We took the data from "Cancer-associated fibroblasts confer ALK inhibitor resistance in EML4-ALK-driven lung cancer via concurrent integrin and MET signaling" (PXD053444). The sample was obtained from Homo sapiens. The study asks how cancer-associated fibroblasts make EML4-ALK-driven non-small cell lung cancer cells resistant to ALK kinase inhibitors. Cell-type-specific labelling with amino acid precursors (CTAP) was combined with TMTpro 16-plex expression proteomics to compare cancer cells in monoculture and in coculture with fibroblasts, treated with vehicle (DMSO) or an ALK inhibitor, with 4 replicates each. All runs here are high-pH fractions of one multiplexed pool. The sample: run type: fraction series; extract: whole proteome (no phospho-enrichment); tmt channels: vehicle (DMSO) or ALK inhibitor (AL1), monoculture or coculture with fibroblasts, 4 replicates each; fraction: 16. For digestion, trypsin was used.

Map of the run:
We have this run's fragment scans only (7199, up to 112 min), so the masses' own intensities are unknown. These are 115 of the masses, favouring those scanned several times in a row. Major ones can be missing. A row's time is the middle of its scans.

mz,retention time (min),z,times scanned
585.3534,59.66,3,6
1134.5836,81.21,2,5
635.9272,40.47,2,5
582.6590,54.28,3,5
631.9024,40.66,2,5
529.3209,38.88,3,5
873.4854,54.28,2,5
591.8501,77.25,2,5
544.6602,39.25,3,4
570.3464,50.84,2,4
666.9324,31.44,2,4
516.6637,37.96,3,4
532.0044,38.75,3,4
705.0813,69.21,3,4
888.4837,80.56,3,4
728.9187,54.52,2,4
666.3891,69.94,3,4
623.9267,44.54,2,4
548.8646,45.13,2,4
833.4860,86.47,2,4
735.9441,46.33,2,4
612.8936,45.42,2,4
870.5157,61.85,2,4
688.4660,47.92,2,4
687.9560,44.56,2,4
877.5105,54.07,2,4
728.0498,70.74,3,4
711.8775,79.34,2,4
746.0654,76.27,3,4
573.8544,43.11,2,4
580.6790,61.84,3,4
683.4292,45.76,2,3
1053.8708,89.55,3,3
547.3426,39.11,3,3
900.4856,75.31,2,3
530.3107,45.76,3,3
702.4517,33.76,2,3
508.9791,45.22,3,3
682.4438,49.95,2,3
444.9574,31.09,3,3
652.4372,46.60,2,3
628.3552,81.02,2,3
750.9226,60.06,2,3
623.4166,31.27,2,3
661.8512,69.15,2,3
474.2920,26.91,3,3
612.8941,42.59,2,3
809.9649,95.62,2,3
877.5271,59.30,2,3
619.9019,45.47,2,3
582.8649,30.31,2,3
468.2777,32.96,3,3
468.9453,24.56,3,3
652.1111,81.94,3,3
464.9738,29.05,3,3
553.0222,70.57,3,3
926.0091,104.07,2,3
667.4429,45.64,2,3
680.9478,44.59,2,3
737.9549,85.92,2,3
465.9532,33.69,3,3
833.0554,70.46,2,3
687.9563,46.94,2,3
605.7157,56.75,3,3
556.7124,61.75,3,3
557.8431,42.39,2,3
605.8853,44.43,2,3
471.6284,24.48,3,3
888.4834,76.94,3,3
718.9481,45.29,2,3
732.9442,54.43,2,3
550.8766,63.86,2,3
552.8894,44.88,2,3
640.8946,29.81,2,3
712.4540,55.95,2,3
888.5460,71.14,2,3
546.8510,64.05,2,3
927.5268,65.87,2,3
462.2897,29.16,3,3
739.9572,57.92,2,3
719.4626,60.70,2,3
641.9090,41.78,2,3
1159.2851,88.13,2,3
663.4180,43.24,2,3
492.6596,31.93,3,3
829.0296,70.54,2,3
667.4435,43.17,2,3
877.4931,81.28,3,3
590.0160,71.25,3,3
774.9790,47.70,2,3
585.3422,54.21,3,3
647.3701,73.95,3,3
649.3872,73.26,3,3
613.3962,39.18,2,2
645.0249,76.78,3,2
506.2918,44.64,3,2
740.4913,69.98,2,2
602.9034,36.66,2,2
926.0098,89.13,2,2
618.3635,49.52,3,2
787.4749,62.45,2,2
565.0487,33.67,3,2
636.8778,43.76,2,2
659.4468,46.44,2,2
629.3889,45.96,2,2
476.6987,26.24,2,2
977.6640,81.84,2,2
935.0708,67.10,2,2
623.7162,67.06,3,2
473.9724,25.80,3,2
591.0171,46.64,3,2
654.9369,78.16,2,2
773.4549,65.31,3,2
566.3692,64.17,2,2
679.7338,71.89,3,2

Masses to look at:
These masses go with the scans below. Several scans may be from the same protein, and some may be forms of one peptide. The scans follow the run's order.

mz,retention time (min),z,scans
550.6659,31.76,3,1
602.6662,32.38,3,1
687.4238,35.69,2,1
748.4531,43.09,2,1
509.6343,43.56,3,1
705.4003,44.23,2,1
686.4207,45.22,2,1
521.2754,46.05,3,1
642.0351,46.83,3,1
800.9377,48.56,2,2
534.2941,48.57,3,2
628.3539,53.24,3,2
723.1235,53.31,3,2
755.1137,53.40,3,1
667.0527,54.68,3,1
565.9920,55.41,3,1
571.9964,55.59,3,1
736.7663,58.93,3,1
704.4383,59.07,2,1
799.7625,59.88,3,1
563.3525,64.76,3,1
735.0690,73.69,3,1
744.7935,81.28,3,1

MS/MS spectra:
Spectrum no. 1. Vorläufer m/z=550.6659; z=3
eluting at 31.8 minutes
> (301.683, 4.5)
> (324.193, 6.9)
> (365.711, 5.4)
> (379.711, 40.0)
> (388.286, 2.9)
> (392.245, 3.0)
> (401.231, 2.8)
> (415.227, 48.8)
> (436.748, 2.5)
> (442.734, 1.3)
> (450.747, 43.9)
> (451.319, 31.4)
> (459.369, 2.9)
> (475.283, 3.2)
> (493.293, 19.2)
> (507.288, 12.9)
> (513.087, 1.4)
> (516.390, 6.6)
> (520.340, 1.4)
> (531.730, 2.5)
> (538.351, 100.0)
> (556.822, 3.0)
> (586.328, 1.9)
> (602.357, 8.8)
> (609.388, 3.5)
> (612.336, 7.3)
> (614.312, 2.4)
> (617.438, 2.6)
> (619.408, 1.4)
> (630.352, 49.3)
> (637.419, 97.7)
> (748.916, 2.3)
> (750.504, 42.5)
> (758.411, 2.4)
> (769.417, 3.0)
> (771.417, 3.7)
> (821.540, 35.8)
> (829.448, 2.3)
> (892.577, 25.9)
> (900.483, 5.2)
Best hit: [+304.2071]-STHQAAIVSK[+304.2071] (very high, 99%)
Protein: Caldesmon (CALD1, Q05682)
What each peak is: 451.319 (y(1)), 538.351 (y(2)), 637.419 (y(3)), 750.504 (y(4)), 821.540 (y(5)), 892.577 (y(6)), 392.245 (b(1)), 493.293 (b(2)), 630.352 (b(3)), 758.411 (b(4)), 379.711 (b(4)^2), 829.448 (b(5)), 415.227 (b(5)^2), 900.483 (b(6)), 450.747 (b(6)^2), 507.288 (b(7)^2), 556.822 (b(8)^2), 520.340 (y(2)-18), 619.408 (y(3)-18), 475.283 (b(2)-18), 612.336 (b(3)-18), 602.357 (a(3))

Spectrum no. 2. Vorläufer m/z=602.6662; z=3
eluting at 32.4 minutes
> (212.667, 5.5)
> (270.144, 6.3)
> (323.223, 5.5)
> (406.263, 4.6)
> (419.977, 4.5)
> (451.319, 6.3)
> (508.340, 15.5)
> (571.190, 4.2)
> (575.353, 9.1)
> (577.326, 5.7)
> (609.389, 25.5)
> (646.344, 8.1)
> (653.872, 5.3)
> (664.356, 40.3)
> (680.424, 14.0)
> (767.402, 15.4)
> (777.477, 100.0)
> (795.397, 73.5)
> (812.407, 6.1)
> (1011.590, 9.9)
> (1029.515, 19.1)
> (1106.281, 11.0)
Best hit: [+304.2071]-TGNSMPHPATGK[+304.2071] (very high, 99%)
Protein: Treacle protein (TCOF1, Q13428)
What each peak is: 451.319 (y(1)), 508.340 (y(2)), 609.389 (y(3)), 680.424 (y(4)), 777.477 (y(5)), 1011.590 (y(7)), 406.263 (b(1)), 577.326 (b(3)), 664.356 (b(4)), 795.397 (b(5)), 1029.515 (b(7)), 646.344 (b(4)-18), 767.402 (a(5)), 270.144 (internal-PAT)

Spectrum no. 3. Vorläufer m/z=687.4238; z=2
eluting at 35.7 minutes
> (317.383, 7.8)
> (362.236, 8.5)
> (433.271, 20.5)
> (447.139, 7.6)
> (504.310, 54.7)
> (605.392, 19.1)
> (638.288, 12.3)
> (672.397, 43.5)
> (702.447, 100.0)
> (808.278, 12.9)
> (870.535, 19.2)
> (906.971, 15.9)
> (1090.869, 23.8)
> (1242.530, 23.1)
Best hit: [+304.2071]-GAAPAPPGK[+304.2071] (very high, 99%)
Protein: Treacle protein (TCOF1, Q13428)
What each peak is: 605.392 (y(3)), 702.447 (y(4)), 870.535 (y(6)), 362.236 (b(1)), 433.271 (b(2)), 504.310 (b(3)), 672.397 (b(5))

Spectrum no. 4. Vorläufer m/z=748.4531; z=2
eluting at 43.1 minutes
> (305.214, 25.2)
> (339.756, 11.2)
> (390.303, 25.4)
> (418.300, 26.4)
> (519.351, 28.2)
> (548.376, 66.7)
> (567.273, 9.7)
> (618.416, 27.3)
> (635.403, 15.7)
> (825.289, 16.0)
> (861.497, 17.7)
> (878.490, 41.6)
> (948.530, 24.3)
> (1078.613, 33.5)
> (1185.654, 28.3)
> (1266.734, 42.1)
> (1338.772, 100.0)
Best hit: [+304.2071]-LTVENSPK[+304.2071] (very high, 99%)
Protein: Density-regulated protein (DENR, O43583)
What each peak is: 548.376 (y(2)), 635.403 (y(3)), 878.490 (y(5)), 1078.613 (y(7)), 418.300 (b(1)), 519.351 (b(2)), 618.416 (b(3)), 861.497 (b(5)), 948.530 (b(6)), 390.303 (a(1)), 305.214 (intact tag)

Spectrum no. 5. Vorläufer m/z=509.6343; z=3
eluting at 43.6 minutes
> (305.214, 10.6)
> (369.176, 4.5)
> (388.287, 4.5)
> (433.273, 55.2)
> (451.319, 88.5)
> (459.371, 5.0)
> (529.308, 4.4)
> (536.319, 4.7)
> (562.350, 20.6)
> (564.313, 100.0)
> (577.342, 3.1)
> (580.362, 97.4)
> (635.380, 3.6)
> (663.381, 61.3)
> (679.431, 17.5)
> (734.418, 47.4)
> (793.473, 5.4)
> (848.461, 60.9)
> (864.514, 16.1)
Best hit: [+304.2071]-QMVANVEK[+304.2071] (very high, 99%)
Protein: Vesicle transport through interaction with t-SNAREs homolog 1A (VTI1A, Q96AJ9)
What each peak is: 451.319 (y(1)), 580.362 (y(2)), 679.431 (y(3)), 793.473 (y(4)), 864.514 (y(5)), 433.273 (b(1)), 564.313 (b(2)), 663.381 (b(3)), 734.418 (b(4)), 848.461 (b(5)), 562.350 (y(2)-18), 536.319 (a(2)), 635.380 (a(3)), 305.214 (intact tag)

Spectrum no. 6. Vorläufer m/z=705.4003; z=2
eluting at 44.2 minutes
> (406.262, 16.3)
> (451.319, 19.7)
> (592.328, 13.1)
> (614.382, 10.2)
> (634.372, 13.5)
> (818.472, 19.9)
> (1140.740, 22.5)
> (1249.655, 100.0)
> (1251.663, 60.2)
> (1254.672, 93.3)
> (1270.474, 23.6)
Best hit: [+304.2071]-TGEGFYK[+304.2071] (high, 85%); alternatively something else (very low, 15%)
Protein: Hydroxyacyl-coenzyme A dehydrogenase, mitochondrial (HADH, Q16836)
What each peak is: 451.319 (y(1)), 614.382 (y(2)), 818.472 (y(4)), 406.262 (b(1)), 592.328 (b(3))

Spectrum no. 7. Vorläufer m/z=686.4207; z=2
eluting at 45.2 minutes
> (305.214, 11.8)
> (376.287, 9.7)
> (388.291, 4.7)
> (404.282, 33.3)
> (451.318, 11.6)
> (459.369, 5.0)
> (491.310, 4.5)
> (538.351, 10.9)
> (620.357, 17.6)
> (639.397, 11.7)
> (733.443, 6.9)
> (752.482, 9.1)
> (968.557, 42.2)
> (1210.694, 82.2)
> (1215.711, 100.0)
Best hit: [+304.2071]-VSELTSK[+304.2071] (very high, 99%)
Protein: Golgin subfamily A member 4 (GOLGA4, Q13439)
What each peak is: 451.318 (y(1)), 538.351 (y(2)), 639.397 (y(3)), 752.482 (y(4)), 968.557 (y(6)), 404.282 (b(1)), 491.310 (b(2)), 620.357 (b(3)), 733.443 (b(4)), 376.287 (a(1)), 305.214 (intact tag)

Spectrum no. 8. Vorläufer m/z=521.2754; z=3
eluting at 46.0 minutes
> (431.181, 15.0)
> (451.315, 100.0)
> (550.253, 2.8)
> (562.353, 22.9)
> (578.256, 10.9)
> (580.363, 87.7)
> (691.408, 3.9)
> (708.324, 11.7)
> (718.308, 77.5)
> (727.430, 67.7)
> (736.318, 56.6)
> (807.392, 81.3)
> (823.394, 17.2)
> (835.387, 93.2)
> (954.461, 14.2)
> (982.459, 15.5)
Best hit: RNC[+57.0215]FASVFEK[+304.2071] (very high, 99%)
Protein: Actin-related protein 2/3 complex subunit 2 (ARPC2, O15144)
What each peak is: 451.315 (y(1)), 580.363 (y(2)), 727.430 (y(3)), 431.181 (b(3)), 578.256 (b(4)), 736.318 (b(6)), 835.387 (b(7)), 982.459 (b(8)), 562.353 (y(2)-18), 718.308 (b(6)-18), 550.253 (a(4)), 708.324 (a(6)), 807.392 (a(7)), 954.461 (a(8))

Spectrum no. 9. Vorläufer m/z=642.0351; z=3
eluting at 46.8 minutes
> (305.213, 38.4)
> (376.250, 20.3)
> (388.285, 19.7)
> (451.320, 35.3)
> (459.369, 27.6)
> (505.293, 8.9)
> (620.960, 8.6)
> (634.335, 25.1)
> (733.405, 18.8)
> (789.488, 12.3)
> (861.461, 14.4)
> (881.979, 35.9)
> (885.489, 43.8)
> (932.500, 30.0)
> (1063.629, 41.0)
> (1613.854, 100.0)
Best hit: [+304.2071]-AEEVQAWAQRK[+304.2071] (very high, 99%)
Protein: Small ribosomal subunit protein mS26 (MRPS26, Q9BYN8)
What each peak is: 451.320 (y(1)), 1063.629 (y(6)), 376.250 (b(1)), 505.293 (b(2)), 634.335 (b(3)), 733.405 (b(4)), 861.461 (b(5)), 932.500 (b(6)), 789.488 (y(4)-17), 305.213 (intact tag)

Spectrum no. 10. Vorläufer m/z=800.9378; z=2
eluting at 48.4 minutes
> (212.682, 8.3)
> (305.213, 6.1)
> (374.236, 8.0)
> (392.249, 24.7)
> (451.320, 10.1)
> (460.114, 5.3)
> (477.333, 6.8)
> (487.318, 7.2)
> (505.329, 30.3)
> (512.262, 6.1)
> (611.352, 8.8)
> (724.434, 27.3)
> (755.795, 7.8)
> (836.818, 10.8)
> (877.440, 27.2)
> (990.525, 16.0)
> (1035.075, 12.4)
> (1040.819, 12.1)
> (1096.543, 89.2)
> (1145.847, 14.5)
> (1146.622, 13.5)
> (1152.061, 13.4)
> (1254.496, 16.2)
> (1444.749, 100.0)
Best hit: [+304.2071]-SLPC[+57.0215]DIC[+57.0215]K[+304.2071] (very high, 99%)
Protein: Prosaposin (PSAP, P07602)
What each peak is: 451.320 (y(1)), 611.352 (y(2)), 724.434 (y(3)), 1096.543 (y(6)), 392.249 (b(1)), 505.329 (b(2)), 877.440 (b(5)), 990.525 (b(6)), 487.318 (b(2)-18), 477.333 (a(2)), 305.213 (intact tag)

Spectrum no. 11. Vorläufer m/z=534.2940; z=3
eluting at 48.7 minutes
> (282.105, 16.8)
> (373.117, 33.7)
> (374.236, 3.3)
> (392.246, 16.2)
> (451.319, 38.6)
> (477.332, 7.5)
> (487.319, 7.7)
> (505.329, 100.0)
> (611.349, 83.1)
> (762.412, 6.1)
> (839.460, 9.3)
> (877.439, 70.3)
Same neutral mass as scan 10, in a different charge state and at about the same time. The peaks in common include scan 10's b(1), b(2), b(5), y(1) and y(2).
Best hit: [+304.2071]-SLPC[+57.0215]DIC[+57.0215]K[+304.2071] (very high, 99%)
Protein: Prosaposin (PSAP, P07602)
What each peak is: 451.319 (y(1)), 611.349 (y(2)), 839.460 (y(4)), 392.246 (b(1)), 505.329 (b(2)), 762.412 (b(4)), 877.439 (b(5)), 487.319 (b(2)-18), 477.332 (a(2)), 373.117 (internal-PC[+57.0215]D)

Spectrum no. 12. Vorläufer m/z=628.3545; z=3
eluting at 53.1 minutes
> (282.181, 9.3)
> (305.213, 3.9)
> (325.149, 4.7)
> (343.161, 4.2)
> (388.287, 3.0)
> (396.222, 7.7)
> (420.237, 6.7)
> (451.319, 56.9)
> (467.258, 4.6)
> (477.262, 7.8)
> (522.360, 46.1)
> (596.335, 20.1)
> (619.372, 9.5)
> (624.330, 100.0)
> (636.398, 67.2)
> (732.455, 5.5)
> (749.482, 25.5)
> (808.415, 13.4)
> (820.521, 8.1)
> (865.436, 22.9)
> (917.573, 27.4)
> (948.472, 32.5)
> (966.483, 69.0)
Best hit: [+304.2071]-DGFPSGTPALNAK[+304.2071] (very high, 99%)
Protein: Serine/threonine-protein kinase PAK 2 (PAK2, Q13177)
What each peak is: 451.319 (y(1)), 522.360 (y(2)), 636.398 (y(3)), 749.482 (y(4)), 820.521 (y(5)), 917.573 (y(6)), 420.237 (b(1)), 477.262 (b(2)), 624.330 (b(3)), 808.415 (b(5)), 865.436 (b(6)), 966.483 (b(7)), 619.372 (y(3)-17), 732.455 (y(4)-17), 948.472 (b(7)-18), 596.335 (a(3)), 282.181 (internal-PAL), 343.161 (internal-PSGT), 396.222 (internal-PALN), 467.258 (internal-PALNA), 305.213 (intact tag)

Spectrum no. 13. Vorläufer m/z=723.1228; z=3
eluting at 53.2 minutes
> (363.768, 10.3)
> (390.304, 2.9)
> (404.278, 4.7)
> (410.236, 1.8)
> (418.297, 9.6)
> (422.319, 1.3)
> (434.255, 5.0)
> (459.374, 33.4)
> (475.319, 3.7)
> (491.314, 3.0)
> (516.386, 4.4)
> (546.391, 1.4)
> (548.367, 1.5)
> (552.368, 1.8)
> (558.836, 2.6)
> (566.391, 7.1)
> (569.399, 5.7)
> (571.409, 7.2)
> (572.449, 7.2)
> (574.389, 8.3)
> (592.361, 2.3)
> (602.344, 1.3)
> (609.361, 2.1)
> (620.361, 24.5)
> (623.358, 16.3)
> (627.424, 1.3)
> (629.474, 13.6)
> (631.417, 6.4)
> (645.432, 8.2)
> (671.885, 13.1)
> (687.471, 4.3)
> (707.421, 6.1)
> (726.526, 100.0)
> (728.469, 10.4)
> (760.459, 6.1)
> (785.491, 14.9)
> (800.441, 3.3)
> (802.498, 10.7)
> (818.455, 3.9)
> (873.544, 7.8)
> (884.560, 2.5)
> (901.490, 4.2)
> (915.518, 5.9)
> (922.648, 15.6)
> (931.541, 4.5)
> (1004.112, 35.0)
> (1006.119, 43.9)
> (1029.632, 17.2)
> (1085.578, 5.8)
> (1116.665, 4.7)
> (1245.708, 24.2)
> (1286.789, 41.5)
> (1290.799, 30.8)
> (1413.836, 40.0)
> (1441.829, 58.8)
Best hit: unassigned

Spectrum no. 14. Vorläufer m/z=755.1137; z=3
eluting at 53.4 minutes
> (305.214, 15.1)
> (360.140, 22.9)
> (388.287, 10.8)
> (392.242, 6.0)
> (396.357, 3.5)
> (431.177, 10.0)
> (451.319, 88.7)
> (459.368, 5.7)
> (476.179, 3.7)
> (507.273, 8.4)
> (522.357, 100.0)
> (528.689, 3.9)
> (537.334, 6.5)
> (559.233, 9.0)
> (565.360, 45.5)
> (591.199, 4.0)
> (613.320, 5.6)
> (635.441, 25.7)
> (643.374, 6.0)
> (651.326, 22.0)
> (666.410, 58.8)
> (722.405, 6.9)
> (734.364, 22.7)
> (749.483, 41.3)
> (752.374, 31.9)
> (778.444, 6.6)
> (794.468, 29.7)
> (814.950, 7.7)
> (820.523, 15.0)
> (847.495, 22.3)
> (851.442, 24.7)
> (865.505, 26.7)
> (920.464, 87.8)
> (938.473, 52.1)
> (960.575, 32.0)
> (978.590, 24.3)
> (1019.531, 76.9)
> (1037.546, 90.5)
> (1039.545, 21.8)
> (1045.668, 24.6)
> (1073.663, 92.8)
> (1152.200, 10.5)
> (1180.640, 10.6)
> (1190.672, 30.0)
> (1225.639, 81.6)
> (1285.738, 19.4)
Best hit: [+304.2071]-SRAVELLPDGTANLAK[+304.2071] (very high, 99%)
Protein: Coiled-coil domain-containing protein 22 (CCDC22, O60826)
What each peak is: 451.319 (y(1)), 522.357 (y(2)), 635.441 (y(3)), 749.483 (y(4)), 820.523 (y(5)), 978.590 (y(7)), 1190.672 (y(9)), 392.242 (b(1)), 847.495 (b(5)), 960.575 (b(6)), 1073.663 (b(7)), 537.334 (b(7)^2), 1285.738 (b(9)), 643.374 (b(9)^2), 722.405 (b(11)^2), 814.950 (b(13)^2), 1045.668 (a(7)), 305.214 (intact tag)
Apparently also in the isolation window: [+304.2071]-SDGSTVSVPMMAQTNK[+304.2071] (3+), giving 507.273 (b(2)), 565.360 (y(2)), 651.326 (b(4)), 666.410 (y(3)), 752.374 (b(5)), 794.468 (y(4)), 851.442 (b(6)), 865.505 (y(5)), 938.473 (b(7)), 1037.546 (b(8))

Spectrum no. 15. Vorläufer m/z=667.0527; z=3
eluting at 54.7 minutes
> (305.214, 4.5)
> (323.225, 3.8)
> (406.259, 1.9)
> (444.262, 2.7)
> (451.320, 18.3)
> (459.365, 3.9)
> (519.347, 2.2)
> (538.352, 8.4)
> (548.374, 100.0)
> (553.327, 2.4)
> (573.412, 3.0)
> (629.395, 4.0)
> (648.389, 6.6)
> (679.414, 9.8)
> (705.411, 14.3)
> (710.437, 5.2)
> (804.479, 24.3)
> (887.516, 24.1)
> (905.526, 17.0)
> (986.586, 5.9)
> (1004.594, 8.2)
Best hit: [+304.2071]-TIEGVTVTSQMPK[+304.2071] (very high, 99%)
Protein: AP-3 complex subunit mu-2 (AP3M2, P53677)
What each peak is: 451.320 (y(1)), 548.374 (y(2)), 679.414 (y(3)), 406.259 (b(1)), 519.347 (b(2)), 648.389 (b(3)), 705.411 (b(4)), 804.479 (b(5)), 905.526 (b(6)), 1004.594 (b(7)), 887.516 (b(6)-18), 986.586 (b(7)-18), 305.214 (intact tag)

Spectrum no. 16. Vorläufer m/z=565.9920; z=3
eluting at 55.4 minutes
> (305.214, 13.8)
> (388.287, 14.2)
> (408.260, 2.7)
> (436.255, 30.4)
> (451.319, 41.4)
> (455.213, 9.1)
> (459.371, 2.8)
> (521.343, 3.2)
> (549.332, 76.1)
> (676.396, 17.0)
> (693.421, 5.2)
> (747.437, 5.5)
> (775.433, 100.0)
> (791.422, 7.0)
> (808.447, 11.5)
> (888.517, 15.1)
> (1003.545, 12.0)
Best hit: [+304.2071]-MLPEIDQNK[+304.2071] (very high, 99%)
Protein: Eukaryotic translation initiation factor 4 gamma 2 (EIF4G2, P78344)
What each peak is: 451.319 (y(1)), 693.421 (y(3)), 808.447 (y(4)), 436.255 (b(1)), 775.433 (b(4)), 888.517 (b(5)), 1003.545 (b(6)), 676.396 (y(3)-17), 791.422 (y(4)-17), 408.260 (a(1)), 521.343 (a(2)), 747.437 (a(4)), 455.213 (internal-PEID), 305.214 (intact tag)

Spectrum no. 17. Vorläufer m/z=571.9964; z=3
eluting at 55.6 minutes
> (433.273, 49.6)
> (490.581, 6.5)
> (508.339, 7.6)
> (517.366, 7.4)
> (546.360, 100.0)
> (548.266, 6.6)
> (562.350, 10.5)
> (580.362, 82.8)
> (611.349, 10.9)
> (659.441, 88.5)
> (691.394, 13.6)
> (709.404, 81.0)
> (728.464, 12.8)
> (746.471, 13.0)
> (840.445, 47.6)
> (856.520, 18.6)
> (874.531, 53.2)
Best hit: [+304.2071]-QLLSQMEEK[+304.2071] (very high, 99%)
Protein: Golgin subfamily A member 4 (GOLGA4, Q13439)
What each peak is: 580.362 (y(2)), 709.404 (y(3)), 840.445 (y(4)), 433.273 (b(1)), 546.360 (b(2)), 659.441 (b(3)), 746.471 (b(4)), 874.531 (b(5)), 562.350 (y(2)-18), 691.394 (y(3)-18), 728.464 (b(4)-18), 856.520 (b(5)-18)

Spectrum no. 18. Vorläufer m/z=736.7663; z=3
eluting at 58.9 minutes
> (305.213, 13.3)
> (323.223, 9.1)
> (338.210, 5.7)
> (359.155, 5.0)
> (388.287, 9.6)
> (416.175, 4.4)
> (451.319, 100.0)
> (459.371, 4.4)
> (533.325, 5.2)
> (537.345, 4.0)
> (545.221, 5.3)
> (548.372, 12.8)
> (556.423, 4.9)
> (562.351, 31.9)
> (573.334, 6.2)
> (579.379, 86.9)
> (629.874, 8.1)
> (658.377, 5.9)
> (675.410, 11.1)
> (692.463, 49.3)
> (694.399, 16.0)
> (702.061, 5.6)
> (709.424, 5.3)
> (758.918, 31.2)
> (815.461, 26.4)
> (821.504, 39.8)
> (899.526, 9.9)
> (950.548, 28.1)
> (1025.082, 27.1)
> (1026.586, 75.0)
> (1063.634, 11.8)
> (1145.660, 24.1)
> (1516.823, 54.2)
Best hit: [+304.2071]-VRDLQTQLEELQK[+304.2071] (very high, 99%)
Protein: Golgin subfamily A member 4 (GOLGA4, Q13439)
What each peak is: 451.319 (y(1)), 579.379 (y(2)), 692.463 (y(3)), 821.504 (y(4)), 950.548 (y(5)), 1063.634 (y(6)), 675.410 (b(3)), 338.210 (b(3)^2), 1145.660 (b(7)), 573.334 (b(7)^2), 629.874 (b(8)^2), 694.399 (b(9)^2), 1516.823 (b(10)), 758.918 (b(10)^2), 815.461 (b(11)^2), 562.351 (y(2)-17), 899.526 (b(5)-17), 305.213 (intact tag)

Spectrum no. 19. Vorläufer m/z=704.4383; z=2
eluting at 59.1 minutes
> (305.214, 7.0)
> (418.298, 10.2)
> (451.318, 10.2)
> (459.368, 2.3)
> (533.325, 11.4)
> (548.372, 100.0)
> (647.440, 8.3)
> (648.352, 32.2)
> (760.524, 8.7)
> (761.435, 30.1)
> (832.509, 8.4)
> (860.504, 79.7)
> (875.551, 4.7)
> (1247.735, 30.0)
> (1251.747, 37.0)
Best hit: [+304.2071]-LDDLVPK[+304.2071] (very high, 99%)
Protein: Alpha-1,3/1,6-mannosyltransferase ALG2 (ALG2, Q9H553)
What each peak is: 451.318 (y(1)), 548.372 (y(2)), 647.440 (y(3)), 760.524 (y(4)), 875.551 (y(5)), 418.298 (b(1)), 533.325 (b(2)), 648.352 (b(3)), 761.435 (b(4)), 860.504 (b(5)), 832.509 (a(5)), 305.214 (intact tag)

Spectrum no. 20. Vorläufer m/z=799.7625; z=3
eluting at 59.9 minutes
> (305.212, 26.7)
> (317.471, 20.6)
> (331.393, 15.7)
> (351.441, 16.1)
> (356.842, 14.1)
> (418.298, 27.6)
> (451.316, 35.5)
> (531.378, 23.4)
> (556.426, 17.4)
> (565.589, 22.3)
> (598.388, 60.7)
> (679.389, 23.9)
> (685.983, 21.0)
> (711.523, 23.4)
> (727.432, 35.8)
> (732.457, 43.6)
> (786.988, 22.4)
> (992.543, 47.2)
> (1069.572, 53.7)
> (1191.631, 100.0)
Best hit: [+304.2071]-LLSNMEAQHNDLEFK[+304.2071] (very high, 99%)
Protein: Golgin subfamily A member 4 (GOLGA4, Q13439)
What each peak is: 451.316 (y(1)), 598.388 (y(2)), 727.432 (y(3)), 1069.572 (y(6)), 418.298 (b(1)), 531.378 (b(2)), 732.457 (b(4)), 992.543 (b(6)), 1191.631 (b(8)), 305.212 (intact tag)

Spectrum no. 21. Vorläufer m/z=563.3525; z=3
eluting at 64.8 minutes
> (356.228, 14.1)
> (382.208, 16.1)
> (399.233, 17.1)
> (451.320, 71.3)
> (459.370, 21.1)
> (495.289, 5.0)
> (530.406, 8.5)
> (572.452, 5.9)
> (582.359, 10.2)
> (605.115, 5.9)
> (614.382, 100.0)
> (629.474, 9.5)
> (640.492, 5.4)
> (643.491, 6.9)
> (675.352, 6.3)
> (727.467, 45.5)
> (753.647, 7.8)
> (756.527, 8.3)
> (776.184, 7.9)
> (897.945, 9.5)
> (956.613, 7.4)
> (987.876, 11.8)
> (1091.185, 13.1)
Best hit: unassigned

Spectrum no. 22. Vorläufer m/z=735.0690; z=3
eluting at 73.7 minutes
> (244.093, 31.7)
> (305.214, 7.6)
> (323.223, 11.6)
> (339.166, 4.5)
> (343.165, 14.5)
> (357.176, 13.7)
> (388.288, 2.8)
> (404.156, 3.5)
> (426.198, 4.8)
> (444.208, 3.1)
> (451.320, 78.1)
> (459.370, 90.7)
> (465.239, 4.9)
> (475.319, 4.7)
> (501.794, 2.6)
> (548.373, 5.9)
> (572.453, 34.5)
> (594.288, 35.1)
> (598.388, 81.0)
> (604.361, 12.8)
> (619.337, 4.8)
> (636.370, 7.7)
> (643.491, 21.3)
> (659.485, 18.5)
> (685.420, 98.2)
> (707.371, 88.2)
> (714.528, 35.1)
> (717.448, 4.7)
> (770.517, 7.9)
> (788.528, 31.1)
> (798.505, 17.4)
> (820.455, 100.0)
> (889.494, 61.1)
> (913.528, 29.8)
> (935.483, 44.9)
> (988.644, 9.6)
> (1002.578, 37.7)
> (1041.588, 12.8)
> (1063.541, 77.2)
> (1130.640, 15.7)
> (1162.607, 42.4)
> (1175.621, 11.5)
Best hit: [+304.2071]-C[+57.0215]ELLDQVQDLSFK[+304.2071] (very high, 99%)
Protein: Golgin subfamily A member 4 (GOLGA4, Q13439)
What each peak is: 451.320 (y(1)), 598.388 (y(2)), 685.420 (y(3)), 798.505 (y(4)), 913.528 (y(5)), 1041.588 (y(6)), 594.288 (b(2)), 707.371 (b(3)), 820.455 (b(4)), 935.483 (b(5)), 1063.541 (b(6)), 1162.607 (b(7)), 244.093 (internal-DQ), 357.176 (internal-LDQ), 444.208 (internal-QDLS), 305.214 (intact tag)

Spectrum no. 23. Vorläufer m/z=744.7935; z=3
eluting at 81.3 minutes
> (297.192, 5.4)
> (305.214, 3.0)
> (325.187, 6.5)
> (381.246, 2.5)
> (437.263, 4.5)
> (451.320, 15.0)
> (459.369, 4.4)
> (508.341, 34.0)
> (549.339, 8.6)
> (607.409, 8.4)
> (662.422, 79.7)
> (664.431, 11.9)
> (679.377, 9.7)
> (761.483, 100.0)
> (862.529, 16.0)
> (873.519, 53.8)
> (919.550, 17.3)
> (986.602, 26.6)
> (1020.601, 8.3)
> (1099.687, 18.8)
Best hit: [+304.2071]-MLLPNILLTGTPGVGK[+304.2071] (very high, 99%)
Protein: Adenylate kinase isoenzyme 6 (AK6, Q9Y3D8)
What each peak is: 451.320 (y(1)), 508.341 (y(2)), 607.409 (y(3)), 664.431 (y(4)), 761.483 (y(5)), 381.246 (y(5)^2), 862.529 (y(6)), 919.550 (y(7)), 1020.601 (y(8)), 549.339 (b(2)), 662.422 (b(3)), 873.519 (b(5)), 986.602 (b(6)), 1099.687 (b(7)), 325.187 (internal-LPN), 305.214 (intact tag)

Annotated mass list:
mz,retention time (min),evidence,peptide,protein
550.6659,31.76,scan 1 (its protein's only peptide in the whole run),[+304.2071]-STHQAAIVSK[+304.2071],CALD1 (rests on one peptide)
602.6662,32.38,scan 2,[+304.2071]-TGNSMPHPATGK[+304.2071],TCOF1
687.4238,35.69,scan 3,[+304.2071]-GAAPAPPGK[+304.2071],TCOF1
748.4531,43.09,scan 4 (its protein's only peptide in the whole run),[+304.2071]-LTVENSPK[+304.2071],DENR (rests on one peptide)
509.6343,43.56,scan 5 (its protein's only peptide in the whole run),[+304.2071]-QMVANVEK[+304.2071],VTI1A (rests on one peptide)
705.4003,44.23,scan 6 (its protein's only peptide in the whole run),[+304.2071]-TGEGFYK[+304.2071],HADH (rests on one peptide)
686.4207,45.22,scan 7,[+304.2071]-VSELTSK[+304.2071],GOLGA4
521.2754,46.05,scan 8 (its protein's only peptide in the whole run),RNC[+57.0215]FASVFEK[+304.2071],ARPC2 (rests on one peptide)
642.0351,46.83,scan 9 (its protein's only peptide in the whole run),[+304.2071]-AEEVQAWAQRK[+304.2071],MRPS26 (rests on one peptide)
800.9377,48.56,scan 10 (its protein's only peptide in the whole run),[+304.2071]-SLPC[+57.0215]DIC[+57.0215]K[+304.2071],PSAP (rests on one peptide)
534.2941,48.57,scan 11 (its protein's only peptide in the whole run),[+304.2071]-SLPC[+57.0215]DIC[+57.0215]K[+304.2071],PSAP (rests on one peptide)
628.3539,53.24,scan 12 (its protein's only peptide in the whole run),[+304.2071]-DGFPSGTPALNAK[+304.2071],PAK2 (rests on one peptide)
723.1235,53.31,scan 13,unlabelled,-
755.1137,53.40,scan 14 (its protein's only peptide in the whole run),[+304.2071]-SRAVELLPDGTANLAK[+304.2071],CCDC22 (rests on one peptide)
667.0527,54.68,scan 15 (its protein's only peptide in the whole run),[+304.2071]-TIEGVTVTSQMPK[+304.2071],AP3M2 (rests on one peptide)
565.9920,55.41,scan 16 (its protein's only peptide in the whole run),[+304.2071]-MLPEIDQNK[+304.2071],EIF4G2 (rests on one peptide)
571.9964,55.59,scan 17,[+304.2071]-QLLSQMEEK[+304.2071],GOLGA4
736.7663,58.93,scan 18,[+304.2071]-VRDLQTQLEELQK[+304.2071],GOLGA4
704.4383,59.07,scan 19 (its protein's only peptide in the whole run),[+304.2071]-LDDLVPK[+304.2071],ALG2 (rests on one peptide)
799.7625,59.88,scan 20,[+304.2071]-LLSNMEAQHNDLEFK[+304.2071],GOLGA4
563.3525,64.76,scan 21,unlabelled,-
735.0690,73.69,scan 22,[+304.2071]-C[+57.0215]ELLDQVQDLSFK[+304.2071],GOLGA4
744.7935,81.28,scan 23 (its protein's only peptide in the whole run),[+304.2071]-MLLPNILLTGTPGVGK[+304.2071],AK6 (rests on one peptide)

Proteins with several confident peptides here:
- Scans 2 and 3: 2 peptides of Treacle protein (TCOF1, Q13428). These scans cover residues 135-146 and 385-393 of its 1488 residues.
- Scans 7, 17, 18, 20 and 22: 5 peptides of Golgin subfamily A member 4 (GOLGA4, Q13439). These scans cover residues 1171-1177, 1408-1420, 1654-1662, 1917-1931 and 2074-2086 of its 2230 residues.